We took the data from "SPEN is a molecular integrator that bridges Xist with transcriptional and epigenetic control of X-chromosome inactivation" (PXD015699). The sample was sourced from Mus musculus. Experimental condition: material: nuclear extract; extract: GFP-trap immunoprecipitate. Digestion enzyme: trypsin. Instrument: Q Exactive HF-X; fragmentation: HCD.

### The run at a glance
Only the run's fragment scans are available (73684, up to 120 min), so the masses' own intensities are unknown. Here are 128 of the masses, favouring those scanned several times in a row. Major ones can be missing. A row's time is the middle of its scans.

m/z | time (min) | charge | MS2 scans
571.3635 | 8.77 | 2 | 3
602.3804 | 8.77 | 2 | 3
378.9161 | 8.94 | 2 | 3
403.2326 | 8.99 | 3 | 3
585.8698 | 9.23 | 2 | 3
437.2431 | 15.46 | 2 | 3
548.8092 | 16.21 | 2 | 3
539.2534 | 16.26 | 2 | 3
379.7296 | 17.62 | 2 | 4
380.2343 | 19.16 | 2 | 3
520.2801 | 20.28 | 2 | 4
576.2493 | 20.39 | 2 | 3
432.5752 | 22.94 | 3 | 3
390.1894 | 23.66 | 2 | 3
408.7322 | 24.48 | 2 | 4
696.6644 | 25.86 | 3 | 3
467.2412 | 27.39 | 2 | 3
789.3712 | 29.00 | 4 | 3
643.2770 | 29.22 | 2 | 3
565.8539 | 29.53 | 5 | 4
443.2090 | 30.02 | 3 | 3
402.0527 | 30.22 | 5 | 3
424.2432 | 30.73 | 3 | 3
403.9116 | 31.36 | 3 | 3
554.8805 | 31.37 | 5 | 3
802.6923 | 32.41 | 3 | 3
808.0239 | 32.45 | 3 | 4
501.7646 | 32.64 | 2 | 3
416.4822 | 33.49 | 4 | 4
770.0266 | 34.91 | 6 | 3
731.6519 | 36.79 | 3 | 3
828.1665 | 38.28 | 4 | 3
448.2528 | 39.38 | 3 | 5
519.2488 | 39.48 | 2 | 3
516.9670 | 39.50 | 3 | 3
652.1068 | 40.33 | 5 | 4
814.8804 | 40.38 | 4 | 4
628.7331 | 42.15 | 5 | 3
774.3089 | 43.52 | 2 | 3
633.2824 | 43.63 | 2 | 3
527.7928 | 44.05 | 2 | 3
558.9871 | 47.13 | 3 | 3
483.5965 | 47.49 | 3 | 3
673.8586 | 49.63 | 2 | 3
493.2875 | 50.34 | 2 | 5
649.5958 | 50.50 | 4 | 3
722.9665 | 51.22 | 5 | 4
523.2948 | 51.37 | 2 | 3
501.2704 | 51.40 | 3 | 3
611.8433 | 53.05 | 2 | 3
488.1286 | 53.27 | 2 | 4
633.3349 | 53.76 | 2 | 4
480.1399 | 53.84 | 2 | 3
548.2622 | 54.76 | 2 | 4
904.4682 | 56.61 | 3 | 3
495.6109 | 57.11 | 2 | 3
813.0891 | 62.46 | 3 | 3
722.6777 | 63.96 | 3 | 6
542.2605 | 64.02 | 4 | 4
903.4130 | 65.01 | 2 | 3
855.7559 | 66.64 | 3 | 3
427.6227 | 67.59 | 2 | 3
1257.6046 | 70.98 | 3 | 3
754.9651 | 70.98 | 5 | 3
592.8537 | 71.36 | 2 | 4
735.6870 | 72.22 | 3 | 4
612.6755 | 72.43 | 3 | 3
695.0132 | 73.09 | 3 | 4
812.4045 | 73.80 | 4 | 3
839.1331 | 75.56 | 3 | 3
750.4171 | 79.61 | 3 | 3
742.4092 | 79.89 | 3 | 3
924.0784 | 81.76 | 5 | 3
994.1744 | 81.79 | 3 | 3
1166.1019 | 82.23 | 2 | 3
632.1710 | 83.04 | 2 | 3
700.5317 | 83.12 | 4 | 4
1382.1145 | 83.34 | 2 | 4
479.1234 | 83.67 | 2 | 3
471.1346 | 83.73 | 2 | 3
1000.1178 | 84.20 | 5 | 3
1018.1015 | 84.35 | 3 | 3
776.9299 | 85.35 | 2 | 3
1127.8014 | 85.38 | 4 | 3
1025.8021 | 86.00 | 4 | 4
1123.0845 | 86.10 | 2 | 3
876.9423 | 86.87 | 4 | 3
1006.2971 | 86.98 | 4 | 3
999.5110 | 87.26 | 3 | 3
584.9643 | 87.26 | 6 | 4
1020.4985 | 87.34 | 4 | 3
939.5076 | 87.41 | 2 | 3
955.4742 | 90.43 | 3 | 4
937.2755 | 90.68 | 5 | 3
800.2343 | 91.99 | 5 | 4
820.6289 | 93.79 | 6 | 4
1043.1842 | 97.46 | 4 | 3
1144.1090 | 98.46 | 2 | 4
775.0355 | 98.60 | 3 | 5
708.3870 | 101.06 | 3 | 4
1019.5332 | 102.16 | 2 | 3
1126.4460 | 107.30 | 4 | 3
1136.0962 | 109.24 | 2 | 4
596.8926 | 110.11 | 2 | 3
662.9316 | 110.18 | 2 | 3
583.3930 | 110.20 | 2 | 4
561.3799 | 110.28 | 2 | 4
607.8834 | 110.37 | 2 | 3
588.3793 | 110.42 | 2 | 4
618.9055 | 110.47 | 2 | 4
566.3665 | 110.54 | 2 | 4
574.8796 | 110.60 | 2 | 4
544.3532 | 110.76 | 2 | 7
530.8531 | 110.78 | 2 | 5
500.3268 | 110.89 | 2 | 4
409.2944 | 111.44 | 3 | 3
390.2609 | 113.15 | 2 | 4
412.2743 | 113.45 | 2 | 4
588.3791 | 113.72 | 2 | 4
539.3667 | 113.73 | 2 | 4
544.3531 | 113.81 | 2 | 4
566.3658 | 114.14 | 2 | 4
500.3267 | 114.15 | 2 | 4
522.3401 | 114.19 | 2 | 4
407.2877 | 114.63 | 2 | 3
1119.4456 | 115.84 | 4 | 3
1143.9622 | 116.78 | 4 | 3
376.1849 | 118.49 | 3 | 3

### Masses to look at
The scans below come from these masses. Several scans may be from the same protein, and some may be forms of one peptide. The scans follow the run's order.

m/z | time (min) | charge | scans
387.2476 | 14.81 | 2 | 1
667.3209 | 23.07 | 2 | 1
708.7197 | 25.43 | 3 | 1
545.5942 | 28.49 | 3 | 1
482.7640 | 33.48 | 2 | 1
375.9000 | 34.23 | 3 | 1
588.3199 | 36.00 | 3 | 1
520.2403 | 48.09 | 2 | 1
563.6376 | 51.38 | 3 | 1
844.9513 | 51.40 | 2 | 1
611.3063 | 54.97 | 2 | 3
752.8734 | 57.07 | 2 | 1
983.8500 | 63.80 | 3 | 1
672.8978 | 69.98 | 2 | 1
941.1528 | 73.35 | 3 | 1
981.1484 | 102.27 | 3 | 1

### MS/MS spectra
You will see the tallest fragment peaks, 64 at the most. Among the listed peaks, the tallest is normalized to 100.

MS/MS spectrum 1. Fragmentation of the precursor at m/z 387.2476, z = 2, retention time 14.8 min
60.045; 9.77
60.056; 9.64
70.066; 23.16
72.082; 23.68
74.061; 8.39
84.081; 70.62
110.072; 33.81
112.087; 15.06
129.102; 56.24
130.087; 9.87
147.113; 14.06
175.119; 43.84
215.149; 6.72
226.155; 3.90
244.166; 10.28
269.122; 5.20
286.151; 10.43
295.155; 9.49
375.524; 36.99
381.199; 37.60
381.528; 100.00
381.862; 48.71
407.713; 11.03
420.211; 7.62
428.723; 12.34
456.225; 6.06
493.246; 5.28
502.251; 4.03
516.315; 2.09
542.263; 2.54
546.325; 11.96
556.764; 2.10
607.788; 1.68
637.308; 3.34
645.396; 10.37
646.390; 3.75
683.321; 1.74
Explained peaks: 147.113 is y1; 244.166 is y2; 546.325 is y5; 645.396 is y6; 129.102 is y1-H2O; 130.087 is y1-NH3; 226.155 is y2-H2O; 60.045 is S immonium; 70.066 is P immonium; 72.082 is V immonium; 84.081 is K-NH3 immonium
Interpretation: KVSKSPK (probable)
Protein: Histone H1.3 (H1-3, P43277)

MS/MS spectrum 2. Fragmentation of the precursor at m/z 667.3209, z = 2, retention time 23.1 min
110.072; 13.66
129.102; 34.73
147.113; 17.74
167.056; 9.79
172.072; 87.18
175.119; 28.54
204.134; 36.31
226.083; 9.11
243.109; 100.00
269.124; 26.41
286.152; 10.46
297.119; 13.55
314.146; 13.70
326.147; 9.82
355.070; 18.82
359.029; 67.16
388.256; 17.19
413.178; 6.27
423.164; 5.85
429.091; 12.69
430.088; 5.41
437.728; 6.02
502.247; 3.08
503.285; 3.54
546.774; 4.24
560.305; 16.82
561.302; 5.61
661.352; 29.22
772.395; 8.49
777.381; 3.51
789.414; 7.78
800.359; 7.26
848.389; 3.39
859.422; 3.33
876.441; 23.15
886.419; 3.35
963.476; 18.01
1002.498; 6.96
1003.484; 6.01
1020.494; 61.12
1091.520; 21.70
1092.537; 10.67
Explained peaks: 147.113 is y1; 204.134 is y2; 388.256 is y4; 503.285 is y5; 560.305 is y6; 661.352 is y7; 789.414 is y8; 876.441 is y9; 963.476 is y10; 1020.494 is y11; 172.072 is b2; 243.109 is b3; 314.146 is b4; 129.102 is y1-H2O; 859.422 is y9-NH3; 226.083 is b3-NH3; 297.119 is b4-NH3; 286.152 is a4
Interpretation: GNAAGSSQTGDALGK (secure)
Protein: Transcription factor 12 (Tcf12, Q61286)

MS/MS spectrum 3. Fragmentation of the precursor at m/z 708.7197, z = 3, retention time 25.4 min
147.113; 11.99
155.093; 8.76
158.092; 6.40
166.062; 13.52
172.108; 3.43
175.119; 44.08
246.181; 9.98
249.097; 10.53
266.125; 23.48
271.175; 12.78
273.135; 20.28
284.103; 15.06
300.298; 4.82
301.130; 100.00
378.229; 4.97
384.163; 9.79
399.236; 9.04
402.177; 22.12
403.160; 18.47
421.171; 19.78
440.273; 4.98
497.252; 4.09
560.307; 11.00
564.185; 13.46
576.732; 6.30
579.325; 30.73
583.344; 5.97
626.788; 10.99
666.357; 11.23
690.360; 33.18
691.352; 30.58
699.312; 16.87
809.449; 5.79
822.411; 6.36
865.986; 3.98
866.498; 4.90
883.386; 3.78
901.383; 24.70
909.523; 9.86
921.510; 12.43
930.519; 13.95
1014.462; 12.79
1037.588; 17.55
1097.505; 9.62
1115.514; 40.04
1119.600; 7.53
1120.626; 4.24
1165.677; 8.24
Explained peaks: 147.113 is y1; 440.273 is y3; 909.523 is y7; 1037.588 is y8; 1165.677 is y9; 583.344 is y9++; 809.449 is y13++; 865.986 is y14++; 266.125 is b2; 822.411 is b7; 921.510 is y15-NH3++; 249.097 is b2-NH3
Interpretation: HQQLSDLHKQNLEIHRK (secure)
Protein: RNA binding motif protein 6 (Rbm6, S4R1W5)

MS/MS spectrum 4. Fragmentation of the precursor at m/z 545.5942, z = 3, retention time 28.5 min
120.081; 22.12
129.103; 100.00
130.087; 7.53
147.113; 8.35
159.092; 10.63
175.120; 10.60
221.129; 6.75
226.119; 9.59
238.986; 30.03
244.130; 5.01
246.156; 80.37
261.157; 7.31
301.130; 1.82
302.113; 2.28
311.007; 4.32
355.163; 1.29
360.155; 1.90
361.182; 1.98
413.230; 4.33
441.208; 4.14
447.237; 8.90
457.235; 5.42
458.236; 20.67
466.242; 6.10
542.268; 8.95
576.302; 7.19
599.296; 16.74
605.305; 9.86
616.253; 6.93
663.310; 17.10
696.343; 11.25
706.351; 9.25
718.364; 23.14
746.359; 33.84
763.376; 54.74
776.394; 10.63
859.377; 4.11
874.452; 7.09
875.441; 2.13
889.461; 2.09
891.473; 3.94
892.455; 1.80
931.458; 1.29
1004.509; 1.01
Explained peaks: 147.113 is y1; 261.157 is y2; 447.237 is y3; 663.310 is y5; 776.394 is y6; 616.253 is b5; 859.377 is b7; 129.103 is y1-H2O; 130.087 is y1-NH3; 244.130 is y2-NH3; 355.163 is b3-NH3; 159.092 is W immonium
Interpretation: KENEDDKLTDWNK (probable)
Protein: RNA binding motif protein 6 (Rbm6, S4R1W5)

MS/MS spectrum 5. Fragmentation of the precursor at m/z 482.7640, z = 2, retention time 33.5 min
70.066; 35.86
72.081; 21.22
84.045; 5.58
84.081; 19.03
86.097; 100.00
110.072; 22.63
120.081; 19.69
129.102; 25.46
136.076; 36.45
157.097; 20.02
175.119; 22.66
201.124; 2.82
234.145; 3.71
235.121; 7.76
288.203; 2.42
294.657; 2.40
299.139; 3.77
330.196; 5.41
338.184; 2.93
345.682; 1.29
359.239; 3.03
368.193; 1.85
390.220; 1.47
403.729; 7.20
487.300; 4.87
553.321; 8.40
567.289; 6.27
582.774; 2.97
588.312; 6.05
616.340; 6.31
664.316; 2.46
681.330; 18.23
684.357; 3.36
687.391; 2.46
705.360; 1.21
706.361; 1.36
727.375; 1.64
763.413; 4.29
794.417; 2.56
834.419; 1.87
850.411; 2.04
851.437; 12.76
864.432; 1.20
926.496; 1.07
Explained peaks: 175.119 is y1; 338.184 is y2; 567.289 is y4; 681.330 is y5; 794.417 is y6; 851.437 is y7; 834.419 is y7-NH3; 84.045 is Q-NH3 immonium; 86.097 is L/I immonium; 136.076 is Y immonium
Interpretation: LGINQTYR (secure)
Protein: Histone-lysine N-methyltransferase SETDB1 (Setdb1, O88974)

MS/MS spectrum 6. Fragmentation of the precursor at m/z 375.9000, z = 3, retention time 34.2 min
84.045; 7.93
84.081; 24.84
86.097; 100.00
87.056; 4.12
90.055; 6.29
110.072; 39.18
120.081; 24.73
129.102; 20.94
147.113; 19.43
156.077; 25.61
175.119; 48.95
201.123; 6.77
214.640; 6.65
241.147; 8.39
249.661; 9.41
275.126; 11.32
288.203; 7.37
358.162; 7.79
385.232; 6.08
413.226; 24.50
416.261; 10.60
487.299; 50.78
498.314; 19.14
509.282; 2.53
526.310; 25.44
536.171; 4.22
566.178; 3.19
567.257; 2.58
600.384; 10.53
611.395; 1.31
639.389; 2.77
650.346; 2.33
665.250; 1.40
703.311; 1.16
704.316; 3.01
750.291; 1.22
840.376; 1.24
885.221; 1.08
Explained peaks: 175.119 is y1; 288.203 is y2; 416.261 is y3; 487.299 is y4; 600.384 is y5; 413.226 is b4; 526.310 is b5; 639.389 is b6; 509.282 is b5-NH3; 385.232 is a4; 498.314 is a5; 611.395 is a6; 84.045 is Q-NH3 immonium; 86.097 is L/I immonium
Interpretation: ARGQLLAQLR (secure)
Protein: ATP-dependent RNA helicase DHX33 (Dhx33, Q80VY9)

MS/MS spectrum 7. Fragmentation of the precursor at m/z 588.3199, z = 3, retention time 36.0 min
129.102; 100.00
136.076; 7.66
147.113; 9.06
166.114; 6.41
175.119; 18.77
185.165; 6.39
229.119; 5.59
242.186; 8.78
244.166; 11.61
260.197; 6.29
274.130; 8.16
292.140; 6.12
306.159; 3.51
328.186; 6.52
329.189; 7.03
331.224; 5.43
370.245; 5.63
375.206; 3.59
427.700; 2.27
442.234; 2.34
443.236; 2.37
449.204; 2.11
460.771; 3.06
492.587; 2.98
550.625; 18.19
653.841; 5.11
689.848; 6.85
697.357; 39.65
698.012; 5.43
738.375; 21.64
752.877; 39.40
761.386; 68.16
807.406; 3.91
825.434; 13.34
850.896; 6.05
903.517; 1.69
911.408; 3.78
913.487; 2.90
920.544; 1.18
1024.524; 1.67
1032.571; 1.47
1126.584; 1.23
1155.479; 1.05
Explained peaks: 175.119 is y1; 331.224 is y2; 166.114 is y2++; 460.771 is y7++; 653.841 is y10++; 697.357 is y11++; 761.386 is y12++; 825.434 is y13++; 550.625 is y13+++; 242.186 is b2; 370.245 is b3; 443.236 is y3-NH3; 752.877 is y12-NH3++; 136.076 is Y immonium
Interpretation: IKQSEQELAYLERR (secure)
Protein: RNA binding motif protein 6 (Rbm6, S4R1W5)

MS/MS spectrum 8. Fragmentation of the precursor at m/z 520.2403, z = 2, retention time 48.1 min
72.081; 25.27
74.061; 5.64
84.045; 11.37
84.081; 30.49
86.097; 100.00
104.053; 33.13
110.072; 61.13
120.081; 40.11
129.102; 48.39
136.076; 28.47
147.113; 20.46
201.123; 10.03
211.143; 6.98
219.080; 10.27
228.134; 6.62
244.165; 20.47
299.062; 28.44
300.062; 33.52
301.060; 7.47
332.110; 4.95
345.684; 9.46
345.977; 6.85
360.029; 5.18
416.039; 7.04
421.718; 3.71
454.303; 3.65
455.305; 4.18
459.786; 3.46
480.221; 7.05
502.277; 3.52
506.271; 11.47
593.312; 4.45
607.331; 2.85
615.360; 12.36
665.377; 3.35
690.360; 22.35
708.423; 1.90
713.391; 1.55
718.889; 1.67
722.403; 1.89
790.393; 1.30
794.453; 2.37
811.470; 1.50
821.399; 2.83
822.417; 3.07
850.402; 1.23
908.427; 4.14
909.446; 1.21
Explained peaks: 480.221 is y4; 593.312 is y5; 690.360 is y6; 345.684 is y6++; 821.399 is y7; 908.427 is y8; 219.080 is b2; 332.110 is b3-H2O; 86.097 is L/I immonium; 104.053 is M immonium
Interpretation: MSMPIMSSR (secure)
Protein: ATP-dependent RNA helicase DHX33 (Dhx33, Q80VY9)

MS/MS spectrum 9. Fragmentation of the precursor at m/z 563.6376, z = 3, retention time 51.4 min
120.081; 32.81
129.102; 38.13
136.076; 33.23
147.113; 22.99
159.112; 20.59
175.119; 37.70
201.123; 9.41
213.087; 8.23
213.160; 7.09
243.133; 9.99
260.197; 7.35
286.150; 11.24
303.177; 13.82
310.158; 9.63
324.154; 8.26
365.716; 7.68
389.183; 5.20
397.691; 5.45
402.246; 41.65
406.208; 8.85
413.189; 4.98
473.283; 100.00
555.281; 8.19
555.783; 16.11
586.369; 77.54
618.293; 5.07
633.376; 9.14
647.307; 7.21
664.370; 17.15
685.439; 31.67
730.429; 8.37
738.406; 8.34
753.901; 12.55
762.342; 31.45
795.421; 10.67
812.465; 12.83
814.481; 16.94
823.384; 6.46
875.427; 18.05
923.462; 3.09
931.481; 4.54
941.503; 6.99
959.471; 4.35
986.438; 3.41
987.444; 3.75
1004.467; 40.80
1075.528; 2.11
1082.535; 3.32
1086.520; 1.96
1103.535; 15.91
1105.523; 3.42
Explained peaks: 175.119 is y1; 303.177 is y2; 402.246 is y3; 473.283 is y4; 586.369 is y5; 685.439 is y6; 814.481 is y7; 406.208 is b3; 618.293 is b5; 762.342 is b7; 875.427 is b8; 1004.467 is b9; 1103.535 is b10; 286.150 is y2-NH3; 389.183 is b3-NH3; 987.444 is b9-NH3; 1086.520 is b10-NH3; 213.087 is internal-PD; 213.160 is internal-VL; 243.133 is internal-LE; 136.076 is Y immonium
Interpretation: KYNPDSGLEVLAVQR (secure)
Protein: ATP-dependent RNA helicase DHX33 (Dhx33, Q80VY9)

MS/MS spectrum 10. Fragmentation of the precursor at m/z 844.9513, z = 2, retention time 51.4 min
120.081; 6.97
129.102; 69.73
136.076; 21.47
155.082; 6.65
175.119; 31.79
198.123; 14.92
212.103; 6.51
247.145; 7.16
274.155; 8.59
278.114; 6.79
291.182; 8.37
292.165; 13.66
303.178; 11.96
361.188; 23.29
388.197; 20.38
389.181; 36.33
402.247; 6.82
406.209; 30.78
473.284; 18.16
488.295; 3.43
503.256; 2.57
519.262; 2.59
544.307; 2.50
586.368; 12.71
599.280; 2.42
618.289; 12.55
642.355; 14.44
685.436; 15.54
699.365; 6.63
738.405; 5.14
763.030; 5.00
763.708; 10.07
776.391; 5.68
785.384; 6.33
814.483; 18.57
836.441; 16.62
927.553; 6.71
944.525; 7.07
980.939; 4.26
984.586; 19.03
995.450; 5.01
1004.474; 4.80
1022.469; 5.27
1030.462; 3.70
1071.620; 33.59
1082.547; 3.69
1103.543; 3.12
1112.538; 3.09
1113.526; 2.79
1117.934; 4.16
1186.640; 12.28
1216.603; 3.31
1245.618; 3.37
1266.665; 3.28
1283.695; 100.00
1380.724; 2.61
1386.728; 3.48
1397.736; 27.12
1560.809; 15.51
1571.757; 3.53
Same neutral mass as scan 9, at another charge and at about the same time. The peaks in common include that scan's b10, y1, y2, y3, y4, y5, y6 and y7.
Explained peaks: 175.119 is y1; 303.178 is y2; 402.247 is y3; 473.284 is y4; 586.368 is y5; 685.436 is y6; 814.483 is y7; 927.553 is y8; 984.586 is y9; 1071.620 is y10; 1186.640 is y11; 1283.695 is y12; 642.355 is y12++; 1397.736 is y13; 699.365 is y13++; 1560.809 is y14; 292.165 is b2; 406.209 is b3; 503.256 is b4; 618.289 is b5; 1004.474 is b9; 1103.543 is b10; 1216.603 is b11; 1386.728 is b13; 1266.665 is y12-NH3; 1380.724 is y13-NH3; 274.155 is b2-H2O; 388.197 is b3-H2O; 389.181 is b3-NH3; 836.441 is precursor-NH3++; 212.103 is internal-NP; 278.114 is internal-YN; 136.076 is Y immonium
Interpretation: KYNPDSGLEVLAVQR (secure)
Protein: ATP-dependent RNA helicase DHX33 (Dhx33, Q80VY9)

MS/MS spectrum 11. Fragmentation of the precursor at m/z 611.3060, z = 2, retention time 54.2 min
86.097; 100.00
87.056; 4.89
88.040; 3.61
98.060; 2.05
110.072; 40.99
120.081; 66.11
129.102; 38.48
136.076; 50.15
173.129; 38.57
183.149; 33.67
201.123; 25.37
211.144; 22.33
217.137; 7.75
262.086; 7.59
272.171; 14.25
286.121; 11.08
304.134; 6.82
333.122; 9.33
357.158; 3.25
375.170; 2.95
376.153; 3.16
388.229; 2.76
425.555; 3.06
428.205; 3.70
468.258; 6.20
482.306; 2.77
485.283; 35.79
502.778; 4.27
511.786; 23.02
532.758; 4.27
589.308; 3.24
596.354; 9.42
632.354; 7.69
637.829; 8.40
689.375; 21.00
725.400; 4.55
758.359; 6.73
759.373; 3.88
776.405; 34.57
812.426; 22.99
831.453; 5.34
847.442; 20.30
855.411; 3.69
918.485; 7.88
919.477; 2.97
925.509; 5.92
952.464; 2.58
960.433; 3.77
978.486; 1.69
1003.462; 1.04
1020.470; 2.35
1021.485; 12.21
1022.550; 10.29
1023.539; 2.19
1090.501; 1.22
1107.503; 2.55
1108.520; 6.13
Explained peaks: no ion series assigned
Interpretation: unassigned

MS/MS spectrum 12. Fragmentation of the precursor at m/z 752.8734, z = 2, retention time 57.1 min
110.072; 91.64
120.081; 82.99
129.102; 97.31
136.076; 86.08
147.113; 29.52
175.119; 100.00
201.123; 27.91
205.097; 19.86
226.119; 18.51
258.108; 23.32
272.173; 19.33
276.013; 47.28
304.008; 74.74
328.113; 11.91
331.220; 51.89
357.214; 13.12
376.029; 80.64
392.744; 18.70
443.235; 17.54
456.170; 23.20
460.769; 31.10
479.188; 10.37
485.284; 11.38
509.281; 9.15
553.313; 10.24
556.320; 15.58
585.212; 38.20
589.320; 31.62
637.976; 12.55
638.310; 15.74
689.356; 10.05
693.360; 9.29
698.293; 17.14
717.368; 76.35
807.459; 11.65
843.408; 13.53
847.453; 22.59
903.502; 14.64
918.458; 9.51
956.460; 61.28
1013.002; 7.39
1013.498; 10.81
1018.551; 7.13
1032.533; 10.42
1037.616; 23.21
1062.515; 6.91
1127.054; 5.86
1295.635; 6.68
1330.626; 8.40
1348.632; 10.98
Compared with scan 7, this peptide measures about 258.21 Da lighter. Recurring here: that scan's y1, y2 and y7++.
Explained peaks: 175.119 is y1; 331.220 is y2; 460.769 is y7++; 589.320 is y9++; 328.113 is b3; 456.170 is b4; 585.212 is b5; 698.293 is b6; 1330.626 is b11; 443.235 is y3-NH3; 556.320 is y4-NH3; 903.502 is y7-NH3; 136.076 is Y immonium
Interpretation: (-17.03)-QSEQELAYLERR (secure)
Protein: RNA binding motif protein 6 (Rbm6, S4R1W5)

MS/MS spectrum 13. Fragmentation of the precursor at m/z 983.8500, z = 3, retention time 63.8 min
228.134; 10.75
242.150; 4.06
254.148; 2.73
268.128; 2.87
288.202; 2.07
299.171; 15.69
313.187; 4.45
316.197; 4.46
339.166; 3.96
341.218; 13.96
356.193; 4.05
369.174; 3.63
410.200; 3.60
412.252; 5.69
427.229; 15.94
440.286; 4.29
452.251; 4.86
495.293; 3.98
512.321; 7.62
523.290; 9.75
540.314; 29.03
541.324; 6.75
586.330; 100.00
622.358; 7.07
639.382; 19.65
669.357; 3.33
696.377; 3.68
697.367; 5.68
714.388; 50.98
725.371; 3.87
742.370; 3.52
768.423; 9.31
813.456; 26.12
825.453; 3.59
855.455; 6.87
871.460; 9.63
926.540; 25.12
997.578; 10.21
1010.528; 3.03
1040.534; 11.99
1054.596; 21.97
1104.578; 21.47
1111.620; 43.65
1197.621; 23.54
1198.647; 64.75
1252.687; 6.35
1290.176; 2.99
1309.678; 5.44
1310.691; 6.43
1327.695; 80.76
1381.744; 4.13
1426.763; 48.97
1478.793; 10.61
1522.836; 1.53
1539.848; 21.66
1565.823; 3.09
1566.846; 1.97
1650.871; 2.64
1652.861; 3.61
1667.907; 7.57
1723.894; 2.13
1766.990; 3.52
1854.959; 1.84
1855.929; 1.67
Explained peaks: 871.460 is y8; 1197.621 is y11; 1310.691 is y12; 1381.744 is y13; 1478.793 is y14; 1565.823 is y15; 1652.861 is y16; 1723.894 is y17; 1290.176 is y26++; 427.229 is y8-H2O++; 242.150 is a3
Interpretation: TAPTSTIAPGVVMASSPALPTQPAEEAARK (probable)
Protein: Cyclic AMP-responsive element-binding protein 1 (Creb1, Q01147)

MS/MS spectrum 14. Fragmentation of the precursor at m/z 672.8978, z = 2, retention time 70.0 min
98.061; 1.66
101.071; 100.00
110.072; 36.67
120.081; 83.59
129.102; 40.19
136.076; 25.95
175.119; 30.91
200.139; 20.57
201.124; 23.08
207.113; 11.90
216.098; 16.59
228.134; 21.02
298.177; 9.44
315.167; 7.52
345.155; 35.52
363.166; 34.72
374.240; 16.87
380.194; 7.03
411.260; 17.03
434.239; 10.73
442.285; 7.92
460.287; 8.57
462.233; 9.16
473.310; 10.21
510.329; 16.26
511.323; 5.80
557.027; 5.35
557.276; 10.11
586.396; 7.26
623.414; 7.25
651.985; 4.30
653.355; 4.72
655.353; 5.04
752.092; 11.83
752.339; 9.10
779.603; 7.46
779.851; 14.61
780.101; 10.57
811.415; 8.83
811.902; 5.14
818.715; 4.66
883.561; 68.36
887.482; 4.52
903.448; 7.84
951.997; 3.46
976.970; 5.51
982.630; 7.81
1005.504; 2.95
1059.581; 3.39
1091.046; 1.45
Explained peaks: 374.240 is y3; 473.310 is y4; 586.396 is y5; 883.561 is y8; 442.285 is y8++; 982.630 is y9; 363.166 is b3; 462.233 is b4; 129.102 is y1-H2O; 345.155 is b3-H2O; 207.113 is a2; 434.239 is a4; 298.177 is internal-PSI; 315.167 is internal-SQV; 411.260 is internal-PSIL; 510.329 is internal-PSILV; 623.414 is internal-PSILVL; 101.071 is Q immonium; 120.081 is F immonium
Interpretation: FSQVPSILVLNK (probable)
Protein: GTPase Era, mitochondrial (Eral1, Q9CZU4)

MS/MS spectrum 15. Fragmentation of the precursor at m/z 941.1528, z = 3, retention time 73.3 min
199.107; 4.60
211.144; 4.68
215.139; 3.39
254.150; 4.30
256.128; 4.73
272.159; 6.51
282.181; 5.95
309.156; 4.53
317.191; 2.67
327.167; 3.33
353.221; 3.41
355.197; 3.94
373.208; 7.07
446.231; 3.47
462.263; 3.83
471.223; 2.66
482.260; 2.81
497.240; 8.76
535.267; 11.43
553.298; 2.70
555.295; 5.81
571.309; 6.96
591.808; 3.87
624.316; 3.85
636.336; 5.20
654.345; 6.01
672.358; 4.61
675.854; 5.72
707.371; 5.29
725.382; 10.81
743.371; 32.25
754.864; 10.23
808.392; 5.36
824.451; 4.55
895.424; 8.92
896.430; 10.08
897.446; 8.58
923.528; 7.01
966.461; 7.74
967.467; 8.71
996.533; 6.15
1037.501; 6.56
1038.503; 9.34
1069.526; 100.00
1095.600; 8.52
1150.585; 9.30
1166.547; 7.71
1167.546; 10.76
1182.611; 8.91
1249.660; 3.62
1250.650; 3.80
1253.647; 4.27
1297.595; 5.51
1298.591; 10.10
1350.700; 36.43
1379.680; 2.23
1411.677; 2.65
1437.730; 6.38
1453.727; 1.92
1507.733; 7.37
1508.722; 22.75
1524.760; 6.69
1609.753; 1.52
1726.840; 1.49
Against scan 13, the neutral mass is about 128.09 Da lighter. Shifted by that mass: that scan's y8 to 743.371 (y7 here), y11 to 1069.526 (y10 here), y12 to 1182.611 (y11 here), y13 to 1253.647 (y12 here), y14 to 1350.700 (y13 here).
Explained peaks: 317.191 is y3; 446.231 is y4; 743.371 is y7; 1069.526 is y10; 535.267 is y10++; 1182.611 is y11; 591.808 is y11++; 1253.647 is y12; 1350.700 is y13; 675.854 is y13++; 1437.730 is y14; 1524.760 is y15; 1726.840 is y17; 672.358 is b7; 996.533 is b11; 1095.600 is b12; 1507.733 is y15-NH3; 654.345 is b7-H2O; 725.382 is b8-H2O; 1453.727 is b16-H2O; 199.107 is internal-PT; 211.144 is internal-LP; 215.139 is internal-TI; 254.150 is internal-PGV; 256.128 is internal-SPA; 282.181 is internal-IAP; 309.156 is internal-PTQ-H2O; 327.167 is internal-PTQ; 353.221 is internal-PGVV; 555.295 is internal-PGVVMA; 571.309 is internal-PTSTIA
Interpretation: TAPTSTIAPGVVMASSPALPTQPAEEAAR (probable)
Protein: Cyclic AMP-responsive element-binding protein 1 (Creb1, Q01147)
Another precursor seems to contribute: TGLTPLMEAASGGYAEVGR, 2+, precursor 940.47. Ions: 272.159 is b3; 373.208 is b4; 808.392 is y8; 895.424 is y9; 966.461 is y10; 1037.501 is y11; 1166.547 is y12

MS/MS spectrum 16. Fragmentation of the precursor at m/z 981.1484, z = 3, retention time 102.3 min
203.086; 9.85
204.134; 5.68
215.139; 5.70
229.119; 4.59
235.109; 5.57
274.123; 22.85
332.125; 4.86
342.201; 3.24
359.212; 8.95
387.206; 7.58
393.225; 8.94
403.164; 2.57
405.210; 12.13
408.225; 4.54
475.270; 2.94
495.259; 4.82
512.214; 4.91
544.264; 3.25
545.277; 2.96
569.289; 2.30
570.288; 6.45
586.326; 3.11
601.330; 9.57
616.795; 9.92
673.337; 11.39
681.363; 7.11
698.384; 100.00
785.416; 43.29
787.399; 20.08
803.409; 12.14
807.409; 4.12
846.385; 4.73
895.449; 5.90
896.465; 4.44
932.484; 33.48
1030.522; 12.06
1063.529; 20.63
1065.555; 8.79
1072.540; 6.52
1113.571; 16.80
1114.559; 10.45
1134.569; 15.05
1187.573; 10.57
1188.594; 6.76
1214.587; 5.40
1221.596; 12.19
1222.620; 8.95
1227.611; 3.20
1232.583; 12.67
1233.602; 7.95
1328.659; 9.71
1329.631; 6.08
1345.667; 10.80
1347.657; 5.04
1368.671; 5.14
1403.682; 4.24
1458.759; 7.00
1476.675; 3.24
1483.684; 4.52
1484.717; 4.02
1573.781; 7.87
Explained peaks: 204.134 is y2; 405.210 is y4; 601.330 is y6; 698.384 is y7; 785.416 is y8; 932.484 is y9; 1063.529 is y10; 1134.569 is y11; 1221.596 is y12; 1368.671 is y13; 1483.684 is y14; 203.086 is b2; 274.123 is b3; 387.206 is b4; 545.277 is b6; 1030.522 is b10; 1232.583 is b12; 616.795 is b12++; 1345.667 is b13; 673.337 is b13++; 1458.759 is b14; 1573.781 is b15; 787.399 is b15++; 681.363 is y7-NH3; 359.212 is a4; 229.119 is internal-DL; 235.109 is internal-FS; 342.201 is internal-DLL; 408.225 is internal-PPVN; 495.259 is internal-PPVNS
Interpretation: MAAIGTDKELSDLLDFSAMFSPPVNSGK (secure)
Protein: Transcription factor 12 (Tcf12, Q61286)

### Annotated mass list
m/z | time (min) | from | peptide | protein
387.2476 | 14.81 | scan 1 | KVSKSPK | H1-3
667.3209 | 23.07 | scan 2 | GNAAGSSQTGDALGK | Tcf12
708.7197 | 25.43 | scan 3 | HQQLSDLHKQNLEIHRK | Rbm6
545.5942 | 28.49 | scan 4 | KENEDDKLTDWNK | Rbm6
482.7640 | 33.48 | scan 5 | LGINQTYR | Setdb1
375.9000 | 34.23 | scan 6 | ARGQLLAQLR | Dhx33
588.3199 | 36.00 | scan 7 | IKQSEQELAYLERR | Rbm6
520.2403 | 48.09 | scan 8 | MSMPIMSSR | Dhx33
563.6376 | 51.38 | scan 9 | KYNPDSGLEVLAVQR | Dhx33
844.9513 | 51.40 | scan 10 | KYNPDSGLEVLAVQR | Dhx33
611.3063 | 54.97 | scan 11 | unknown | -
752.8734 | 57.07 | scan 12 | (-17.03)-QSEQELAYLERR | Rbm6
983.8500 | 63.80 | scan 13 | TAPTSTIAPGVVMASSPALPTQPAEEAARK | Creb1
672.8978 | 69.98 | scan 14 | FSQVPSILVLNK | Eral1
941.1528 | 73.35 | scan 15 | TAPTSTIAPGVVMASSPALPTQPAEEAAR | Creb1
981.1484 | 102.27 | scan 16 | MAAIGTDKELSDLLDFSAMFSPPVNSGK | Tcf12

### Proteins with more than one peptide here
- Scans 2 and 16: 2 peptides of Transcription factor 12 (Tcf12, Q61286). These scans cover residues 8-35 and 327-341 of its 706 residues.
- Scans 3, 4, 7 and 12: 4 peptides of RNA binding motif protein 6 (Rbm6, S4R1W5). These scans cover residues 937-949 and 968-998 of its 1118 residues.
- Scans 6, 8, 9 and 10: 3 peptides of ATP-dependent RNA helicase DHX33 (Dhx33, Q80VY9). These scans cover residues 70-79, 370-384 and 597-605 of its 698 residues.
- Scans 13 and 15: 2 peptides of Cyclic AMP-responsive element-binding protein 1 (Creb1, Q01147). These scans cover residues 242-271 of its 327 residues.